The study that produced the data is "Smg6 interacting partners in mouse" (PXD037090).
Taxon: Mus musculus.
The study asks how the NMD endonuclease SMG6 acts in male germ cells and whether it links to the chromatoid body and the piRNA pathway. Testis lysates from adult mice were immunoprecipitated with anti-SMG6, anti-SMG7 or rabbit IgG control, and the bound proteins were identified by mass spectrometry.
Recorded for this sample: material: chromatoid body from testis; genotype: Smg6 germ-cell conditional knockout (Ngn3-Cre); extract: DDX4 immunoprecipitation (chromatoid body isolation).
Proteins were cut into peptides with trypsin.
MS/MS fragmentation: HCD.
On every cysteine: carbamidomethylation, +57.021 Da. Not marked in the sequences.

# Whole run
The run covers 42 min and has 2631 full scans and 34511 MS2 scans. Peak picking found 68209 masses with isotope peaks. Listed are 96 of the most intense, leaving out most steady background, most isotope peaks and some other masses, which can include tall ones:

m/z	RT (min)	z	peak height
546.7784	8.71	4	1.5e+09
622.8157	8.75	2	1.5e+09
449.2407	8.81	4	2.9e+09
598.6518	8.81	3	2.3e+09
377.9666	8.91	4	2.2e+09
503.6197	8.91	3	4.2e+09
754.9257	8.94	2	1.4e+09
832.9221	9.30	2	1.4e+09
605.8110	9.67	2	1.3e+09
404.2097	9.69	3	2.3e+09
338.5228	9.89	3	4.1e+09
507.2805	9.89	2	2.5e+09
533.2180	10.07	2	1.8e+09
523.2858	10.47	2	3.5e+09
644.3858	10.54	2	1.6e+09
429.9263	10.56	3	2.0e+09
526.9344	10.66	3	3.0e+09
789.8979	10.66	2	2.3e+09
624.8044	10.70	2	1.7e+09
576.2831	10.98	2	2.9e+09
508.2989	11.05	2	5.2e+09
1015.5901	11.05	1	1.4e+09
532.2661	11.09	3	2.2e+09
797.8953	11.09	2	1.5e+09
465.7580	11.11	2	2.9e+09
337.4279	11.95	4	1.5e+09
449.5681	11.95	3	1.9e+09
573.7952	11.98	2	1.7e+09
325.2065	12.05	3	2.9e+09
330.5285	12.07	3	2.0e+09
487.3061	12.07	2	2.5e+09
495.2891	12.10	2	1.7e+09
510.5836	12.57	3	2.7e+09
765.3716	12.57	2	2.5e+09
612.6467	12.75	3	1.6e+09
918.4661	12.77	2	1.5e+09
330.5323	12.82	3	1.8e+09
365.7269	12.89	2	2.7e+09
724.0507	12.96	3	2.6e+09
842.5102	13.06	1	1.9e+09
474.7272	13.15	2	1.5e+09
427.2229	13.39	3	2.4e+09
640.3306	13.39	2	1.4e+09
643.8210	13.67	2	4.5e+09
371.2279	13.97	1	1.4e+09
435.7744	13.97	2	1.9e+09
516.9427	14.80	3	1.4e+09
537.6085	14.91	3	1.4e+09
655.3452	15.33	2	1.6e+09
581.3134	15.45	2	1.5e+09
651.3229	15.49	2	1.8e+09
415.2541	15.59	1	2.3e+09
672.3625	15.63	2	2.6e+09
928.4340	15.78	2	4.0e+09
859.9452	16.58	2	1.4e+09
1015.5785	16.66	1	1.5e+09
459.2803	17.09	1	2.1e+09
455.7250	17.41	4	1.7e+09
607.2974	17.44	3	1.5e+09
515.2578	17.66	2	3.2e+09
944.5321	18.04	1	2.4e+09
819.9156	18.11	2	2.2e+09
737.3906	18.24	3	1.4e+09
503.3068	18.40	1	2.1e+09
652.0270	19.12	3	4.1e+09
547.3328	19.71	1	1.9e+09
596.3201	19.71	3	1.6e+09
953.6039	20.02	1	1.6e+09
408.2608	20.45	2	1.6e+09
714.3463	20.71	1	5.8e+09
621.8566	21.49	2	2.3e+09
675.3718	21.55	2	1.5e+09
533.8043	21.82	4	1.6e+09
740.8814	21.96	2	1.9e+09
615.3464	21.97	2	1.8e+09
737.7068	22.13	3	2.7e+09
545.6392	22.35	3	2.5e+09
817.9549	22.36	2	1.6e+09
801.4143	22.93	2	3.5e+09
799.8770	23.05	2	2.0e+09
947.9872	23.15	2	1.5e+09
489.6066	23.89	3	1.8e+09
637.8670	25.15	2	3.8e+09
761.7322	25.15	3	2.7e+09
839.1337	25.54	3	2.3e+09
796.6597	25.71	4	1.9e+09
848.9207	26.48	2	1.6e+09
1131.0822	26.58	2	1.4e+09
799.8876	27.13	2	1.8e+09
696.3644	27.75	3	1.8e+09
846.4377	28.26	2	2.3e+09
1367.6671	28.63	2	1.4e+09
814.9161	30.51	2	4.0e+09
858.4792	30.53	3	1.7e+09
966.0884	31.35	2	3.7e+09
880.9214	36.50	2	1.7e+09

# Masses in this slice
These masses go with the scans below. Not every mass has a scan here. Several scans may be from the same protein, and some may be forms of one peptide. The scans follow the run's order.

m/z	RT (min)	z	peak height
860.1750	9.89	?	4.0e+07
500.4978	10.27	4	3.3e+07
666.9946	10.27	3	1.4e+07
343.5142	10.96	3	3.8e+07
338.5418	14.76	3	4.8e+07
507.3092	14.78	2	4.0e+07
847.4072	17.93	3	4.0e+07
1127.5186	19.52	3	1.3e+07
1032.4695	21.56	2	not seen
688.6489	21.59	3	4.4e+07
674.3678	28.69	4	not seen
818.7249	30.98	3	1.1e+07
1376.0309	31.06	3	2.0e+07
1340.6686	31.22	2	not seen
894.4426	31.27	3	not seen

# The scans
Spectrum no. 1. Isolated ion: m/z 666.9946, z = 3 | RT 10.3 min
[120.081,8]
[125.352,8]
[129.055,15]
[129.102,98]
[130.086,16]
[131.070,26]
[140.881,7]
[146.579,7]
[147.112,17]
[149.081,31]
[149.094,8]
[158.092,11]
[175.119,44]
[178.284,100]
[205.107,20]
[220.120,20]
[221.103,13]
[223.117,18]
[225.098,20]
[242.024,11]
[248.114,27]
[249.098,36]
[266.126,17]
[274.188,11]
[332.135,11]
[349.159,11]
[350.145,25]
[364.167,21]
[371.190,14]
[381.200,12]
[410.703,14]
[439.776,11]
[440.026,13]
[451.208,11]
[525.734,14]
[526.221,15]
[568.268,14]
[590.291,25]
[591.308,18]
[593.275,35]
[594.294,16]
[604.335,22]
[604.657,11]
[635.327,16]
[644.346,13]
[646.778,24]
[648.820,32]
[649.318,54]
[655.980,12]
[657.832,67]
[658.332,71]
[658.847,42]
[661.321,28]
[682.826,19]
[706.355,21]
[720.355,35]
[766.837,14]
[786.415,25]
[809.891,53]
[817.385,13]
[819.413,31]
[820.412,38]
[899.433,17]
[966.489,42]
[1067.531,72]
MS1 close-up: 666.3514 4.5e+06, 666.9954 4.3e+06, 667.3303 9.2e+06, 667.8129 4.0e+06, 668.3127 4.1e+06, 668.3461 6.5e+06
Candidates, best first:
1) SHRPNVELCRDNAQFR (90%)
Source protein: Tektin-4 (Tekt4, Q149S1)
Fragment matches: 120.081 immonium F | 158.092 y(1)-NH3 | 175.119 y(1) | 225.098 b(2) | 364.167 b(3)-NH3 | 381.200 b(3) | 410.703 b(7) 2+ | 590.291 y(9) 2+ | 635.327 y(5) | 661.321 precursor-NH3 3+ | 682.826 b(11) 2+ | 809.891 y(13) 2+ | 820.412 b(7)

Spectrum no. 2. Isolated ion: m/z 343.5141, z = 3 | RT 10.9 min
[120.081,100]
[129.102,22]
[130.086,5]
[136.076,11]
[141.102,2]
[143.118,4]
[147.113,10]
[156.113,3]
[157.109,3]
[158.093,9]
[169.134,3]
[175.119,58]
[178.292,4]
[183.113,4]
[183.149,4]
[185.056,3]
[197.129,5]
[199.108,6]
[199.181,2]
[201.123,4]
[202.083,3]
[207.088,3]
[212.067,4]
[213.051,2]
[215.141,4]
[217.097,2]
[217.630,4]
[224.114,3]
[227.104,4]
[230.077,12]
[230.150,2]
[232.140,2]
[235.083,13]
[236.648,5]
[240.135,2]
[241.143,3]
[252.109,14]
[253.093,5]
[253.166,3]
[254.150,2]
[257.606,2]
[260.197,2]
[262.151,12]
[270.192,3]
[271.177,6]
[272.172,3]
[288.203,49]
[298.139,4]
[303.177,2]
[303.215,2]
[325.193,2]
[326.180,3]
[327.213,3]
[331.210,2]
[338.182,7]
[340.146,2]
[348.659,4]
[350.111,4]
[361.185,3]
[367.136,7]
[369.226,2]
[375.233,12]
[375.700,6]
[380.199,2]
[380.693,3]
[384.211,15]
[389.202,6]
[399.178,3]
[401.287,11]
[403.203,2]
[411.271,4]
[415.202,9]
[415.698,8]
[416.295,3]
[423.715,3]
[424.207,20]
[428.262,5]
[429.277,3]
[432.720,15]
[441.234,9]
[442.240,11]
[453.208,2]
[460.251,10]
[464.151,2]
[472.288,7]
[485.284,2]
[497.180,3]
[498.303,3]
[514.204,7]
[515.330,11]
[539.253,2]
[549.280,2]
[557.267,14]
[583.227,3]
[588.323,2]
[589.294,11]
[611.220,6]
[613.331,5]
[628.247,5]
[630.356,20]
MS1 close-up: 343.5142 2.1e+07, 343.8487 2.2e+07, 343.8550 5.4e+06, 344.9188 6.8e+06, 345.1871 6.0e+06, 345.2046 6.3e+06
Candidates, best first:
1) FNHDNLLR (99%)
Source protein: Tektin-4 (Tekt4, Q149S1)
Fragment matches: 120.081 immonium F | 157.109 y(1)-H2O | 158.093 y(1)-NH3 | 175.119 y(1) | 202.083 int. DN-CO | 224.114 int. NH-CO | 230.077 int. DN | 252.109 int. NH | 253.093 int. HD | 257.606 b(4) 2+ | 271.177 y(2)-NH3 | 288.203 y(2) | 367.136 int. NHD | 375.700 y(6)-NH3 2+ | 384.211 y(6) 2+ | 399.178 b(3) | 401.287 y(3) | 432.720 y(7)-NH3 2+ | 441.234 y(7) 2+ | 497.180 b(4)-NH3 | 498.303 y(4)-NH3 | 514.204 b(4) | 515.330 y(4) | 611.220 b(5)-NH3 | 613.331 y(5)-NH3 | 628.247 b(5) | 630.356 y(5)
Apparently also in the isolation window: RLGDDPLSR [z=3] - 262.151 y(2) | 270.192 b(2) | 327.213 b(3) | 375.233 y(3) | 442.240 b(4) | 472.288 y(4) | 557.267 b(5)

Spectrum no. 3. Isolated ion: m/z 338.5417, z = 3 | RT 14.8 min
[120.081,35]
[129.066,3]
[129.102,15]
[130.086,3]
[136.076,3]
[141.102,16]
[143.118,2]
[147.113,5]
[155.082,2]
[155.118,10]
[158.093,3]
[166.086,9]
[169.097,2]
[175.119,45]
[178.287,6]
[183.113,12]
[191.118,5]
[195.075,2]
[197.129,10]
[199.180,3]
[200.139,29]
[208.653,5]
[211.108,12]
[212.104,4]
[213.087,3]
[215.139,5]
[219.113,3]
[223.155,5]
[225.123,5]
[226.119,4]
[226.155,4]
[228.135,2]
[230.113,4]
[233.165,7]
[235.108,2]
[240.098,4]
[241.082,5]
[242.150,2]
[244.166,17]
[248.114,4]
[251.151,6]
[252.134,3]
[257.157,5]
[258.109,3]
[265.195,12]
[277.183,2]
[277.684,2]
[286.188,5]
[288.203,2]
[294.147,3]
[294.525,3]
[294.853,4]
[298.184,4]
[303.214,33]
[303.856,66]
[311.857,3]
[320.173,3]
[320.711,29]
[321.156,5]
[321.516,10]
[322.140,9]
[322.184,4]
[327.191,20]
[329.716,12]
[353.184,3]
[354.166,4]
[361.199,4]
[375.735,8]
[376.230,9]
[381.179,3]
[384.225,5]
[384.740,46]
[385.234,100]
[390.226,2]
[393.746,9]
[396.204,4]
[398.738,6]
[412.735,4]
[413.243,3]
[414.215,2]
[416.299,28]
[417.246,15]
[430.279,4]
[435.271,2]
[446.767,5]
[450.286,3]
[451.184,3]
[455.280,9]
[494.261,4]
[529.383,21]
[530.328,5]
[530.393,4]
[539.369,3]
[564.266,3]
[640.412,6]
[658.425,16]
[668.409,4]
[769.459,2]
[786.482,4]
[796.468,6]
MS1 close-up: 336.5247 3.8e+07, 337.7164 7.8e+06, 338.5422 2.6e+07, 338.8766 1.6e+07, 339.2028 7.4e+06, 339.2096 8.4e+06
Candidates, best first:
1) NIQELLKR (99%)
Source protein: Tektin-4 (Tekt4, Q149S1)
Fragment matches: 158.093 y(1)-NH3 | 175.119 y(1) | 200.139 a(2) | 208.653 y(3) 2+ | 211.108 b(2)-NH3 | 228.135 b(2) | 230.113 int. QE-CO | 240.098 int. QE-H2O | 242.150 int. IQ | 258.109 int. QE | 265.195 y(4) 2+ | 286.188 y(2)-NH3 | 303.214 y(2) | 320.711 y(5)-H2O 2+ | 329.716 y(5) 2+ | 384.740 y(6)-H2O 2+ | 385.234 y(6)-NH3 2+ | 393.746 y(6) 2+ | 416.299 y(3) | 450.286 y(7) 2+ | 529.383 y(4) | 640.412 y(5)-H2O | 658.425 y(5) | 769.459 y(6)-NH3 | 786.482 y(6)

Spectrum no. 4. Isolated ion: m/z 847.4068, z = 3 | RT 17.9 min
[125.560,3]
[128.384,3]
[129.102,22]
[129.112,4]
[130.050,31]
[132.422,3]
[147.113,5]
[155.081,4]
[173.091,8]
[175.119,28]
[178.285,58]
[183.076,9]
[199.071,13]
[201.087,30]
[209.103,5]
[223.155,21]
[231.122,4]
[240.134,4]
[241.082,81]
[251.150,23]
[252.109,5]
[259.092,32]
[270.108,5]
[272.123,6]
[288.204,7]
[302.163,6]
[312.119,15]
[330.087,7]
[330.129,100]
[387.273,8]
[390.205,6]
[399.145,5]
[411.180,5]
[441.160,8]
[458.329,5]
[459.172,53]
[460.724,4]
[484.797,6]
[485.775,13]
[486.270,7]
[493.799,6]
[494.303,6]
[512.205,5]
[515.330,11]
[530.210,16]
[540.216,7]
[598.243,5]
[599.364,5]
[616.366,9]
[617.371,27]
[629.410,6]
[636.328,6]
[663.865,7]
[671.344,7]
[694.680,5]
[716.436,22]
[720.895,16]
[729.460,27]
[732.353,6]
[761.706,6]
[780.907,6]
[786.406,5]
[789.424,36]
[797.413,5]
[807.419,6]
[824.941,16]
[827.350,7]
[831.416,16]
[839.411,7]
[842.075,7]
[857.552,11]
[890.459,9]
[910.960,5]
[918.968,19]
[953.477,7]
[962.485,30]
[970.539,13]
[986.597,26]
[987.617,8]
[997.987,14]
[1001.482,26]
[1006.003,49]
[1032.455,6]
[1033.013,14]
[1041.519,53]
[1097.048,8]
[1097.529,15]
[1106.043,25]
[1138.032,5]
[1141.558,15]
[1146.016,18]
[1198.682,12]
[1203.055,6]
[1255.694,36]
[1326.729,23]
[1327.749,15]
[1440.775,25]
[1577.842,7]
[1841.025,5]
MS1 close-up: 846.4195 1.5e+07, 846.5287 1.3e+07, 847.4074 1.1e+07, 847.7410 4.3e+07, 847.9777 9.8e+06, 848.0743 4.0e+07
Candidates, best first:
1) [+42.0106]-SEAEASSGMAHNAGPDEKTLQVLR (99%)
Source protein: Transketolase-like protein 1 (Tktl1, Q99MX0)
Fragment matches: 129.112 immonium R | 130.050 b(1) | 155.081 int. GP | 173.091 int. EA-CO | 175.119 y(1) | 183.076 int. EA-H2O | 201.087 int. EA | 209.103 int. AH | 241.082 b(2)-H2O | 252.109 int. HN | 259.092 b(2) | 270.108 int. GPD | 272.123 int. AEA | 288.204 y(2) | 312.119 b(3)-H2O | 330.129 b(3) | 387.273 y(3) | 441.160 b(4)-H2O | 459.172 b(4) | 484.797 y(8)-H2O 2+ | 493.799 y(8) 2+ | 494.303 y(8) 2+ iso1 | 512.205 b(5)-H2O | 515.330 y(4) | 530.210 b(5) | 663.865 y(12) 2+ | 720.895 y(13) 2+ | 729.460 y(6) | 780.907 y(14)-NH3 2+ | 789.424 y(14) 2+ | 824.941 y(15) 2+ | 857.552 y(7) | 890.459 y(16) 2+ | 918.968 y(17) 2+ | 953.477 y(18)-H2O 2+ | 962.485 y(18) 2+ | 986.597 y(8) | 1006.003 y(19) 2+ | 1033.013 y(20)-NH3 2+ | 1041.519 y(20) 2+ | 1097.048 y(21)-H2O 2+ | 1097.529 y(21)-NH3 2+ | 1106.043 y(21) 2+ | 1141.558 y(22) 2+ | 1198.682 y(10) | 1255.694 y(11) | 1326.729 y(12) | 1440.775 y(13) | 1577.842 y(14)

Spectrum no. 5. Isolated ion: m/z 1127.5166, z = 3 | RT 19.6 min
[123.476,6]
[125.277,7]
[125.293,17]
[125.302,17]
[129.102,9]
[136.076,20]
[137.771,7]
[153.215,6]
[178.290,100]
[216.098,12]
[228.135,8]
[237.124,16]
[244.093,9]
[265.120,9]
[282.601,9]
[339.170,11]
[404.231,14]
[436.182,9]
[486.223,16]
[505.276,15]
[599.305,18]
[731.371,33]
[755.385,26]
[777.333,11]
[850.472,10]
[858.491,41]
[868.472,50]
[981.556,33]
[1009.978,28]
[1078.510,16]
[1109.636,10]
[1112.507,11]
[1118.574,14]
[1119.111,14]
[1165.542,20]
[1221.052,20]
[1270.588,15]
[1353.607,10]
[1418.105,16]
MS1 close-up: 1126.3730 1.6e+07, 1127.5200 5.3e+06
Candidates, best first:
1) YTNESTQVQFYPHSSKFEESASTPETWAK isolated at M+1 (40%)
2) YTN[+0.9840]ESTQVQFYPHSSKFEESASTPETWAK (10%)
The extra dalton could be deamidation or an isotope peak.
Source protein: Tektin-4 (Tekt4, Q149S1), if the peptide is right
Fragment matches, assuming the first: 129.102 y(1)-H2O | 136.076 immonium Y | 237.124 a(2) | 265.120 b(2) | 404.231 y(3) | 505.276 y(4) | 731.371 y(6) | 1009.978 y(18) 2+ | 1078.510 b(18)-H2O 2+

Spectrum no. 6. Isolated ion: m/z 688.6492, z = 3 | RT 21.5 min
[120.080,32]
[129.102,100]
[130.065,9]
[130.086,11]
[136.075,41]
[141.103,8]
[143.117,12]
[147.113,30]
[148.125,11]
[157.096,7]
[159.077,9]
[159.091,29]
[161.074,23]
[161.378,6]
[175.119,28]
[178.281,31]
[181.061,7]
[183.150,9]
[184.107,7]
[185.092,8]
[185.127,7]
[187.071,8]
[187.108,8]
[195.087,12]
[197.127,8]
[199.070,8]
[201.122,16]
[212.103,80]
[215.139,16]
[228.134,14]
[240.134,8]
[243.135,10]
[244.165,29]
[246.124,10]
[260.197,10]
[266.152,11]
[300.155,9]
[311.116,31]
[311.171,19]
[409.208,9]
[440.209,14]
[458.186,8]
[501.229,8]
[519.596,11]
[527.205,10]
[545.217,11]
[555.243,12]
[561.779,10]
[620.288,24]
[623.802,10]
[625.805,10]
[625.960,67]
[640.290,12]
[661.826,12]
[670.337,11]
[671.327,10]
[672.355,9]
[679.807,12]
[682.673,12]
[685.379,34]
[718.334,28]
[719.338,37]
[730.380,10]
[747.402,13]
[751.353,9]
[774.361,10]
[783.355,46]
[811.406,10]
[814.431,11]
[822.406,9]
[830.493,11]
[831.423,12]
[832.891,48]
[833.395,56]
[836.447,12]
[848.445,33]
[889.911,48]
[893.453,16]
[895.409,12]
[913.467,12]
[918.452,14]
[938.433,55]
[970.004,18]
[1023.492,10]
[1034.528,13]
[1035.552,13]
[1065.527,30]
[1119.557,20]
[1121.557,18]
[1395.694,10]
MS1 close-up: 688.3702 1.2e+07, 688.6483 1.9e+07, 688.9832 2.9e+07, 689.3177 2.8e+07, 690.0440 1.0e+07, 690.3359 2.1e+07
Candidates, best first:
1) GMPNVEDAESWYGRPMPK (99%)
Source protein: Transketolase-like protein 1 (Tktl1, Q99MX0)
Fragment matches: 129.102 y(1)-H2O | 130.086 y(1)-NH3 | 136.075 immonium Y | 147.113 y(1) | 159.091 immonium W | 161.074 a(2) | 244.165 y(2) | 311.171 int. PNV | 458.186 int. NVED | 555.243 int. PNVED | 625.805 y(10) 2+ | 625.960 y(16) 3+ | 685.379 y(6) | 783.355 y(13) 2+ | 831.423 y(7)-NH3 | 832.891 y(14) 2+ | 833.395 y(14) 2+ iso1 | 848.445 y(7) | 889.911 y(15) 2+ | 938.433 y(16) 2+ | 1034.528 y(8) | 1121.557 y(9)

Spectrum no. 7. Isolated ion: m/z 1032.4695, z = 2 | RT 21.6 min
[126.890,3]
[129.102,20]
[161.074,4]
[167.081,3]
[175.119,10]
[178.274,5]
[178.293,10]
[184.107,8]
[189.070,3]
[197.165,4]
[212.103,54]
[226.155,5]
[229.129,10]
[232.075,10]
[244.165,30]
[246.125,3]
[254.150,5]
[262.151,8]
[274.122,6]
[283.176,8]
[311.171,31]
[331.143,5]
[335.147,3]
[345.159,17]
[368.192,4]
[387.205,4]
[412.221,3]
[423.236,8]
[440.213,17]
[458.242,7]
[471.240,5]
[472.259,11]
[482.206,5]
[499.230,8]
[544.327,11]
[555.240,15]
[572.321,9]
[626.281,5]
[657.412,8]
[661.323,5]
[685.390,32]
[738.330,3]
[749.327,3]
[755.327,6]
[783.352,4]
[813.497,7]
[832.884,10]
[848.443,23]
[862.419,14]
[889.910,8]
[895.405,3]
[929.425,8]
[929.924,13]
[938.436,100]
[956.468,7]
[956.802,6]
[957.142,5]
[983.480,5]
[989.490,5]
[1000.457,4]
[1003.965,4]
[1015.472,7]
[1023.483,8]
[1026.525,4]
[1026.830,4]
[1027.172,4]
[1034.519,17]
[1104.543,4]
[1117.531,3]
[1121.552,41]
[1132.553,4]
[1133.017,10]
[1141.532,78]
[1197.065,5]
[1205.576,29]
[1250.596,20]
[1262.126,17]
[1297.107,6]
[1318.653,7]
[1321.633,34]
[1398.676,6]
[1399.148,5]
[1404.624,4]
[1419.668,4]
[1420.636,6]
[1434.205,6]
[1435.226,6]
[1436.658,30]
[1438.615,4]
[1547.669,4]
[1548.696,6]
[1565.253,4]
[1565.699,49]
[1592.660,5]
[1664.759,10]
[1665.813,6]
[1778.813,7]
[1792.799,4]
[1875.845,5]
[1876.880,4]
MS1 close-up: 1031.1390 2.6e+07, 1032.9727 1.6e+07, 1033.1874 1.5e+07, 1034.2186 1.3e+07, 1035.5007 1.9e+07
Same neutral mass as scan 6, at another charge and at about the same time. The peaks in common include scan 6's y(6), y(7), y(8), y(9), y(13) 2+, y(14) 2+, y(15) 2+ and y(16) 2+.
Candidates, best first:
1) GMPNVEDAESWYGRPMPK (99%)
Source protein: Transketolase-like protein 1 (Tktl1, Q99MX0)
Fragment matches: 129.102 y(1)-H2O | 161.074 a(2) | 184.107 int. PN-CO | 189.070 b(2) | 212.103 int. PN | 226.155 y(2)-H2O | 244.165 y(2) | 311.171 int. PNV | 440.213 int. PNVE | 471.240 a(5) | 472.259 y(4) | 482.206 b(5)-NH3 | 499.230 b(5) | 555.240 int. PNVED | 626.281 int. PNVEDA | 661.323 y(11) 2+ | 685.390 y(6) | 783.352 y(13) 2+ | 832.884 y(14) 2+ | 848.443 y(7) | 889.910 y(15) 2+ | 929.425 y(16)-H2O 2+ | 929.924 y(16)-NH3 2+ | 938.436 y(16) 2+ | 1003.965 y(17) 2+ | 1034.519 y(8) | 1104.543 y(9)-NH3 | 1121.552 y(9) | 1250.596 y(10) | 1321.633 y(11) | 1436.658 y(12) | 1547.669 y(13)-H2O | 1548.696 y(13)-NH3 | 1565.699 y(13) | 1592.660 b(14) | 1664.759 y(14) | 1778.813 y(15) | 1875.845 y(16)

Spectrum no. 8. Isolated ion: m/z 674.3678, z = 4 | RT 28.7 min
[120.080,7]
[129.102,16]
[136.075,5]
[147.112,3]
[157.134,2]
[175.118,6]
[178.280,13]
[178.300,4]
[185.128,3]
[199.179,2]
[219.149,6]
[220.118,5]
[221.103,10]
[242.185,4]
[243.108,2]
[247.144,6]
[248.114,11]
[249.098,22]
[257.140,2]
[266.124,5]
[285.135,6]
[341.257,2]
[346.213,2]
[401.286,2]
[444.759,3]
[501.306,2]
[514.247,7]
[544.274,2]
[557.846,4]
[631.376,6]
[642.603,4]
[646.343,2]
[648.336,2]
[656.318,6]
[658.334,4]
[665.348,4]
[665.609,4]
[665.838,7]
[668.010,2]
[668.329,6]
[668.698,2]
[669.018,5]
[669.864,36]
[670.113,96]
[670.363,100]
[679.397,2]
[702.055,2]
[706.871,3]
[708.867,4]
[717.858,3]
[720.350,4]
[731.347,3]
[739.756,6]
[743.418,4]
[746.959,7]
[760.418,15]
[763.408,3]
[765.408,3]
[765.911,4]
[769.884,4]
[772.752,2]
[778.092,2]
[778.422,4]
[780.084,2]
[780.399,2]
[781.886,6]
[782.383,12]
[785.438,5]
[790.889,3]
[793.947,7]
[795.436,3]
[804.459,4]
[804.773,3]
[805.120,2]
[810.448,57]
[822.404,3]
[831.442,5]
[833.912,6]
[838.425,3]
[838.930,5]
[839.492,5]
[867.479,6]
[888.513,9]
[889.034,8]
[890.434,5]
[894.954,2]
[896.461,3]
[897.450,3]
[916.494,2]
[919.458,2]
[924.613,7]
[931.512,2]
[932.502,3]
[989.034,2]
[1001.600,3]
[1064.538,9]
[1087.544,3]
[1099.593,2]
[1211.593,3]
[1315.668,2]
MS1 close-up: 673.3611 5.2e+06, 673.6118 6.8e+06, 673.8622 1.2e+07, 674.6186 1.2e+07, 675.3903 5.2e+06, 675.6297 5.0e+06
Candidates, best first:
1) QHPDLVRDYVEVELLKETELIR (99%)
Source protein: Tektin-4 (Tekt4, Q149S1)
Fragment matches: 136.075 immonium Y | 175.118 y(1) | 242.185 int. LK | 248.114 b(2)-H2O | 249.098 b(2)-NH3 | 266.124 b(2) | 401.286 y(3) | 444.759 y(7) 2+ | 501.306 y(8) 2+ | 557.846 y(9) 2+ | 631.376 y(5) | 668.329 b(11)-NH3 2+ | 669.864 precursor-H2O 4+ | 670.113 precursor-NH3 4+ | 670.363 precursor-NH3 4+ iso1 | 702.055 y(17) 3+ | 717.858 b(12)-NH3 2+ | 739.756 y(18) 3+ | 760.418 y(6) | 778.092 y(19) 3+ | 778.422 y(19) 3+ iso1 | 781.886 b(13)-H2O 2+ | 782.383 b(13)-NH3 2+ | 790.889 b(13) 2+ | 810.448 y(20) 3+ | 838.425 b(14)-H2O 2+ | 838.930 b(14)-NH3 2+ | 867.479 y(14) 2+ | 888.513 y(7) | 894.954 b(15)-H2O 2+ | 916.494 y(15)-NH3 2+ | 1001.600 y(8)

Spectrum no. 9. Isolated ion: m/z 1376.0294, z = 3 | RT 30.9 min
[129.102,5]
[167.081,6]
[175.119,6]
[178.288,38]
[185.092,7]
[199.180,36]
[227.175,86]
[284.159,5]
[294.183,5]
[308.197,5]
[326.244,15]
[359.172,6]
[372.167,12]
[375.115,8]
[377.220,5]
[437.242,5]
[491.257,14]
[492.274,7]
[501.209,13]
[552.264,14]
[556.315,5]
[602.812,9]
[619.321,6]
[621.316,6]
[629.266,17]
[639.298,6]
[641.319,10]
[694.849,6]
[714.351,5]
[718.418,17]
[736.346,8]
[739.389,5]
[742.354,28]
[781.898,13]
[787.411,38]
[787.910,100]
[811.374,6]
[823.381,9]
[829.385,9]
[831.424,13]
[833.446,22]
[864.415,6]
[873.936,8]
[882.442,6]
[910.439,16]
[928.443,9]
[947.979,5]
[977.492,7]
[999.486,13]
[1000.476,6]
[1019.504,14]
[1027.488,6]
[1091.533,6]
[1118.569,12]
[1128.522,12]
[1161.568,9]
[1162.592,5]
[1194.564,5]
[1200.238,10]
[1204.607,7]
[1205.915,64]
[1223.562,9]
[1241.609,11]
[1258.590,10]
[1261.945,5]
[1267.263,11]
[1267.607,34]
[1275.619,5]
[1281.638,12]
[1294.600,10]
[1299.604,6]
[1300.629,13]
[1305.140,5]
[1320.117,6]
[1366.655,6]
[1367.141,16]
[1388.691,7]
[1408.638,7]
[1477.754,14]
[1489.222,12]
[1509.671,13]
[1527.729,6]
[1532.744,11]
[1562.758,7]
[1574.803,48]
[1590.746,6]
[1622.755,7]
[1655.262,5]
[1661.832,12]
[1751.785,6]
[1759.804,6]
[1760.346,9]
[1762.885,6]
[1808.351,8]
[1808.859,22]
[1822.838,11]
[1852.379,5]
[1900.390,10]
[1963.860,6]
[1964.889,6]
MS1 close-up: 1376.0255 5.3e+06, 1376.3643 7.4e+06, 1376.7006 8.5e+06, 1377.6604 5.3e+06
Candidates, best first:
1) ILVPSPPIEDSPQINIMNICMTSPPVYVADDKVSTQR isolated at M+1 (60%)
2) ILVPSPPIEDSPQIN[+0.9840]IMNICMTSPPVYVADDKVSTQR (15%)
3) ILVPSPPIEDSPQINIMN[+0.9840]ICMTSPPVYVADDKVSTQR (15%)
4) ILVPSPPIEDSPQ[+0.9840]INIMNICMTSPPVYVADDKVSTQR (10%)
The extra dalton could be deamidation or an isotope peak.
Source protein: Transketolase-like protein 1 (Tktl1, Q99MX0)
Fragment matches, assuming the first: 175.119 y(1) | 199.180 a(2) | 227.175 b(2) | 284.159 int. VPS | 308.197 int. PPI | 326.244 b(3) | 359.172 int. NIM | 491.257 y(4) | 552.264 int. PPIED | 639.298 int. PPIEDS | 641.319 y(11) 2+ | 718.418 y(6) | 739.389 y(13) 2+ | 787.910 y(14) 2+ | 831.424 y(15) 2+ | 833.446 y(7) | 1019.504 y(9) | 1027.488 y(18) 2+ | 1118.569 y(10) | 1281.638 y(11) | 1320.117 y(23) 2+ | 1477.754 y(13) | 1489.222 y(26) 2+ | 1532.744 y(27) 2+ | 1574.803 y(14) | 1661.832 y(15) | 1762.885 y(16) | 1808.351 y(32) 2+ | 1808.859 y(32) 2+ iso1 | 1852.379 b(34)-H2O 2+ | 1900.390 y(34) 2+

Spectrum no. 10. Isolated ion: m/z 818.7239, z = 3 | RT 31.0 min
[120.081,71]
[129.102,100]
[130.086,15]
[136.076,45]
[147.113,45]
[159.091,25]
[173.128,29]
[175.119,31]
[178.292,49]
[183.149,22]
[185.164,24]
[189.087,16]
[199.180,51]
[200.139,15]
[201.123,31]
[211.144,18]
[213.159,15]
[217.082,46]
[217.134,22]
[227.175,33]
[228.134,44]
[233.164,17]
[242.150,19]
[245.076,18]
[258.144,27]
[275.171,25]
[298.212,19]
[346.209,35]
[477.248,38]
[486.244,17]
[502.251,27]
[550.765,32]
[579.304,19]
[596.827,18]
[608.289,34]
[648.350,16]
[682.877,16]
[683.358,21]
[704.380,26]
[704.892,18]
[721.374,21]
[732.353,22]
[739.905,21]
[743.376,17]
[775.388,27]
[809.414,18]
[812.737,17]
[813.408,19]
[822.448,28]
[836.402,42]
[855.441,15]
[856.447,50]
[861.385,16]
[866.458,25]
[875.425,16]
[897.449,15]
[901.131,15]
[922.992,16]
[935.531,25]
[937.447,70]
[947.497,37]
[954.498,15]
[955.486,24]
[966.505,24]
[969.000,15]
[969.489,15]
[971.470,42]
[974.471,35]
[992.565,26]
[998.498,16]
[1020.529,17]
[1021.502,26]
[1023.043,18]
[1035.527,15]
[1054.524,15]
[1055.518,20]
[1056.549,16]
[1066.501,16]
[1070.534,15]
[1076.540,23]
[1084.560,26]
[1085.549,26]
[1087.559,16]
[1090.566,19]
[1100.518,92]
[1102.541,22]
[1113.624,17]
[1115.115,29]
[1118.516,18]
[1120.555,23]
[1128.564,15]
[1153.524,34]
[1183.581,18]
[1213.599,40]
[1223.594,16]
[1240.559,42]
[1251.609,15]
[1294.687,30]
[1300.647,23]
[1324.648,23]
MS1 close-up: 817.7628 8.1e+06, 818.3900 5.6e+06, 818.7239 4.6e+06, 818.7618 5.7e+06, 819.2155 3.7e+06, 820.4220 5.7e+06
Candidates, best first:
1) SELQREIDELSSETDLMMAQK isolated at M+1 (99%)
Source protein: Tektin-4 (Tekt4, Q149S1)
Fragment matches: 129.102 y(1)-H2O | 130.086 y(1)-NH3 | 147.113 y(1) | 189.087 a(2) | 217.082 b(2) | 258.144 y(2)-NH3 | 275.171 y(2) | 346.209 y(3) | 477.248 y(4) | 486.244 b(8) 2+ | 550.765 b(9) 2+ | 608.289 y(5) | 721.374 y(6) | 743.376 b(6) | 836.402 y(7) | 856.447 b(7) | 937.447 y(8) | 971.470 b(8) | 1066.501 y(9) | 1100.518 b(9) | 1153.524 y(10) | 1213.599 b(10) | 1240.559 y(11) | 1300.647 b(11)

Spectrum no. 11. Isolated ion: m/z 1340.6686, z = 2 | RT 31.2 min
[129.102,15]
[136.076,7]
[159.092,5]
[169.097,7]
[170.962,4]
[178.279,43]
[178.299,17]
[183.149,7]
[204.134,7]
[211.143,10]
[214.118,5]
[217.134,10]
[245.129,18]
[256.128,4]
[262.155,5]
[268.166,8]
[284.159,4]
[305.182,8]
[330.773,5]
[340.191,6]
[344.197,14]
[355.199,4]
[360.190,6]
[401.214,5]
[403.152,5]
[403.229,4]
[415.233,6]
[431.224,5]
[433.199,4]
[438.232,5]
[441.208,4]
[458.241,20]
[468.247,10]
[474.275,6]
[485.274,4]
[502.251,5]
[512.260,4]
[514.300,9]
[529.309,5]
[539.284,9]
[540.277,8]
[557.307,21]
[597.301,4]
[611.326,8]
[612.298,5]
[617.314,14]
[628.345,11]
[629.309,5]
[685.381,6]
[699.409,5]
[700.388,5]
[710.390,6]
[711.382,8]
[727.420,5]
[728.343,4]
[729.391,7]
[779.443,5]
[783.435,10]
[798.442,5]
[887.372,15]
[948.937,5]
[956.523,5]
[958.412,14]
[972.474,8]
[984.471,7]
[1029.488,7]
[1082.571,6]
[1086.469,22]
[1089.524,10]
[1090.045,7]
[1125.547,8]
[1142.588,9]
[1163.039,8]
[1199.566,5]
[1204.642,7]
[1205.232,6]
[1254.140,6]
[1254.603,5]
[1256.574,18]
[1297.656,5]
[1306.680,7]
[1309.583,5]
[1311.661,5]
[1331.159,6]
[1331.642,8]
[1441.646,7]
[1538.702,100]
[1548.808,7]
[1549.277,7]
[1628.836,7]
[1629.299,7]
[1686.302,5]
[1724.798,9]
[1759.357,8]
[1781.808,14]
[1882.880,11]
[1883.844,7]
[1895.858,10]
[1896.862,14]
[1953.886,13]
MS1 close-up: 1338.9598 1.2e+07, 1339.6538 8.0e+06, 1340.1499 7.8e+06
Candidates, best first:
1) GLPFVNVATGWPGQGLGAACGMAYTGK (90%)
Source protein: Transketolase-like protein 1 (Tktl1, Q99MX0)
Fragment matches: 129.102 y(1)-H2O | 136.076 immonium Y | 159.092 immonium W | 204.134 y(2) | 268.166 b(3) | 305.182 y(3) | 344.197 int. PFV | 415.233 b(4) | 458.241 int. PFVN | 468.247 y(4) | 514.300 b(5) | 539.284 y(5) | 557.307 int. PFVNV | 611.326 b(6)-NH3 | 628.345 b(6) | 710.390 b(7)-NH3 | 727.420 b(7) | 798.442 b(8) | 887.372 y(8) | 956.523 b(10) | 958.412 y(9) | 1086.469 y(11) | 1142.588 b(11) | 1199.566 y(12) | 1256.574 y(13) | 1331.642 precursor-H2O 2+ | 1441.646 y(15) | 1538.702 y(16) | 1724.798 y(17) | 1781.808 y(18) | 1882.880 y(19) | 1953.886 y(20)

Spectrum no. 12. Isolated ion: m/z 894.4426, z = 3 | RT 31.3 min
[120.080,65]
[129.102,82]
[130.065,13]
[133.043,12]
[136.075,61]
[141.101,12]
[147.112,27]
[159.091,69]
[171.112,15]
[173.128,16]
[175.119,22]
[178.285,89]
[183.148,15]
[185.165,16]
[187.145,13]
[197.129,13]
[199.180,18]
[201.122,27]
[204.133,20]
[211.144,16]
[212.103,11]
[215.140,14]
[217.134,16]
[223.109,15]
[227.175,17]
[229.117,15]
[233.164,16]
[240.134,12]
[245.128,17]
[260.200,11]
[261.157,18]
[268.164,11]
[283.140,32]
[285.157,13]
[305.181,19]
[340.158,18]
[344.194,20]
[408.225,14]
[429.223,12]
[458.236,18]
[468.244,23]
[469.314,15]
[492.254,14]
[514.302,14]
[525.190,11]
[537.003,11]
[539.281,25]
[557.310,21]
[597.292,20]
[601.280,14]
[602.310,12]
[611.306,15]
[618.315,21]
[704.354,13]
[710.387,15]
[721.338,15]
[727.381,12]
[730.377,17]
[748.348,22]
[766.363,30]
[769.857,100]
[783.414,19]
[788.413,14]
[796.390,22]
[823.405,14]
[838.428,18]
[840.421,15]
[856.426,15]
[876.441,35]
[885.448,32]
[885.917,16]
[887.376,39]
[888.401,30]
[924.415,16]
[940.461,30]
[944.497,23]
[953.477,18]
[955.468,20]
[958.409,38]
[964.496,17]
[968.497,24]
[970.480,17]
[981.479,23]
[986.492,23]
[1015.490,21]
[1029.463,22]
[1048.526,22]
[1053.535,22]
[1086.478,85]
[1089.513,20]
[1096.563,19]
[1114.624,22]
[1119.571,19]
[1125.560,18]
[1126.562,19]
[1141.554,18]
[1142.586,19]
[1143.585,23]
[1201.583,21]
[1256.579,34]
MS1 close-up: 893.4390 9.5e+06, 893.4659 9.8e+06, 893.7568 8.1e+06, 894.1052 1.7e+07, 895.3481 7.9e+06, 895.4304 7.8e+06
Candidates, best first:
1) GLPFVNVATGWPGQGLGAACGMAYTGK isolated at M+1 (95%)
Source protein: Transketolase-like protein 1 (Tktl1, Q99MX0)
Fragment matches: 120.080 immonium F | 129.102 y(1)-H2O | 133.043 immonium C(cam) | 136.075 immonium Y | 147.112 y(1) | 159.091 immonium W | 171.112 b(2) | 204.133 y(2) | 268.164 b(3) | 283.140 int. PGQ | 285.157 int. NVA | 305.181 y(3) | 344.194 int. PFV | 458.236 int. PFVN | 468.244 y(4) | 514.302 b(5) | 539.281 y(5) | 557.310 int. PFVNV | 710.387 b(7)-NH3 | 721.338 y(15) 2+ | 769.857 y(16) 2+ | 887.376 y(8) | 958.409 y(9) | 1029.463 y(10) | 1086.478 y(11) | 1125.560 b(11)-NH3 | 1126.562 b(11)-NH3 iso1 | 1142.586 b(11) | 1143.585 b(11) iso1 | 1256.579 y(13)

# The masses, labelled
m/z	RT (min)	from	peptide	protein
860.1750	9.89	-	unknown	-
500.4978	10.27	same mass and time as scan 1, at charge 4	SHRPNVELCRDNAQFR	Tekt4
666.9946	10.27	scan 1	SHRPNVELCRDNAQFR	Tekt4
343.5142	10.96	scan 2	FNHDNLLR	Tekt4
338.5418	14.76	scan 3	NIQELLKR	Tekt4
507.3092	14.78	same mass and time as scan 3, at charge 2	NIQELLKR	Tekt4
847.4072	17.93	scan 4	[+42.0106]-SEAEASSGMAHNAGPDEKTLQVLR	Tktl1
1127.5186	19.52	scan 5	YTNESTQVQFYPHSSKFEESASTPETWAK isolated at M+1 (only a guess)	Tekt4, if the peptide is right
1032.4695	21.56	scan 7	GMPNVEDAESWYGRPMPK	Tktl1
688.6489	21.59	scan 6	GMPNVEDAESWYGRPMPK	Tktl1
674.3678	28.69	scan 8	QHPDLVRDYVEVELLKETELIR	Tekt4
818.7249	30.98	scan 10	SELQREIDELSSETDLMMAQK isolated at M+1	Tekt4
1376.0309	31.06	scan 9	ILVPSPPIEDSPQINIMNICMTSPPVYVADDKVSTQR isolated at M+1 (uncertain)	Tktl1
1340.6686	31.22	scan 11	GLPFVNVATGWPGQGLGAACGMAYTGK	Tktl1
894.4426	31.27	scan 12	GLPFVNVATGWPGQGLGAACGMAYTGK isolated at M+1	Tktl1

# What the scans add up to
- Scans 1, 2, 3, 8 and 10: 5 peptides of Tektin-4 (Tekt4, Q149S1). These scans cover residues 115-135, 163-192, 260-267 and 361-376 of its 447 residues. Scan 5 may belong here too.
- Scans 4, 6, 7, 9, 11 and 12: 4 peptides of Transketolase-like protein 1 (Tktl1, Q99MX0). These scans cover residues 2-25, 84-110, 220-237 and 256-292 of its 595 residues.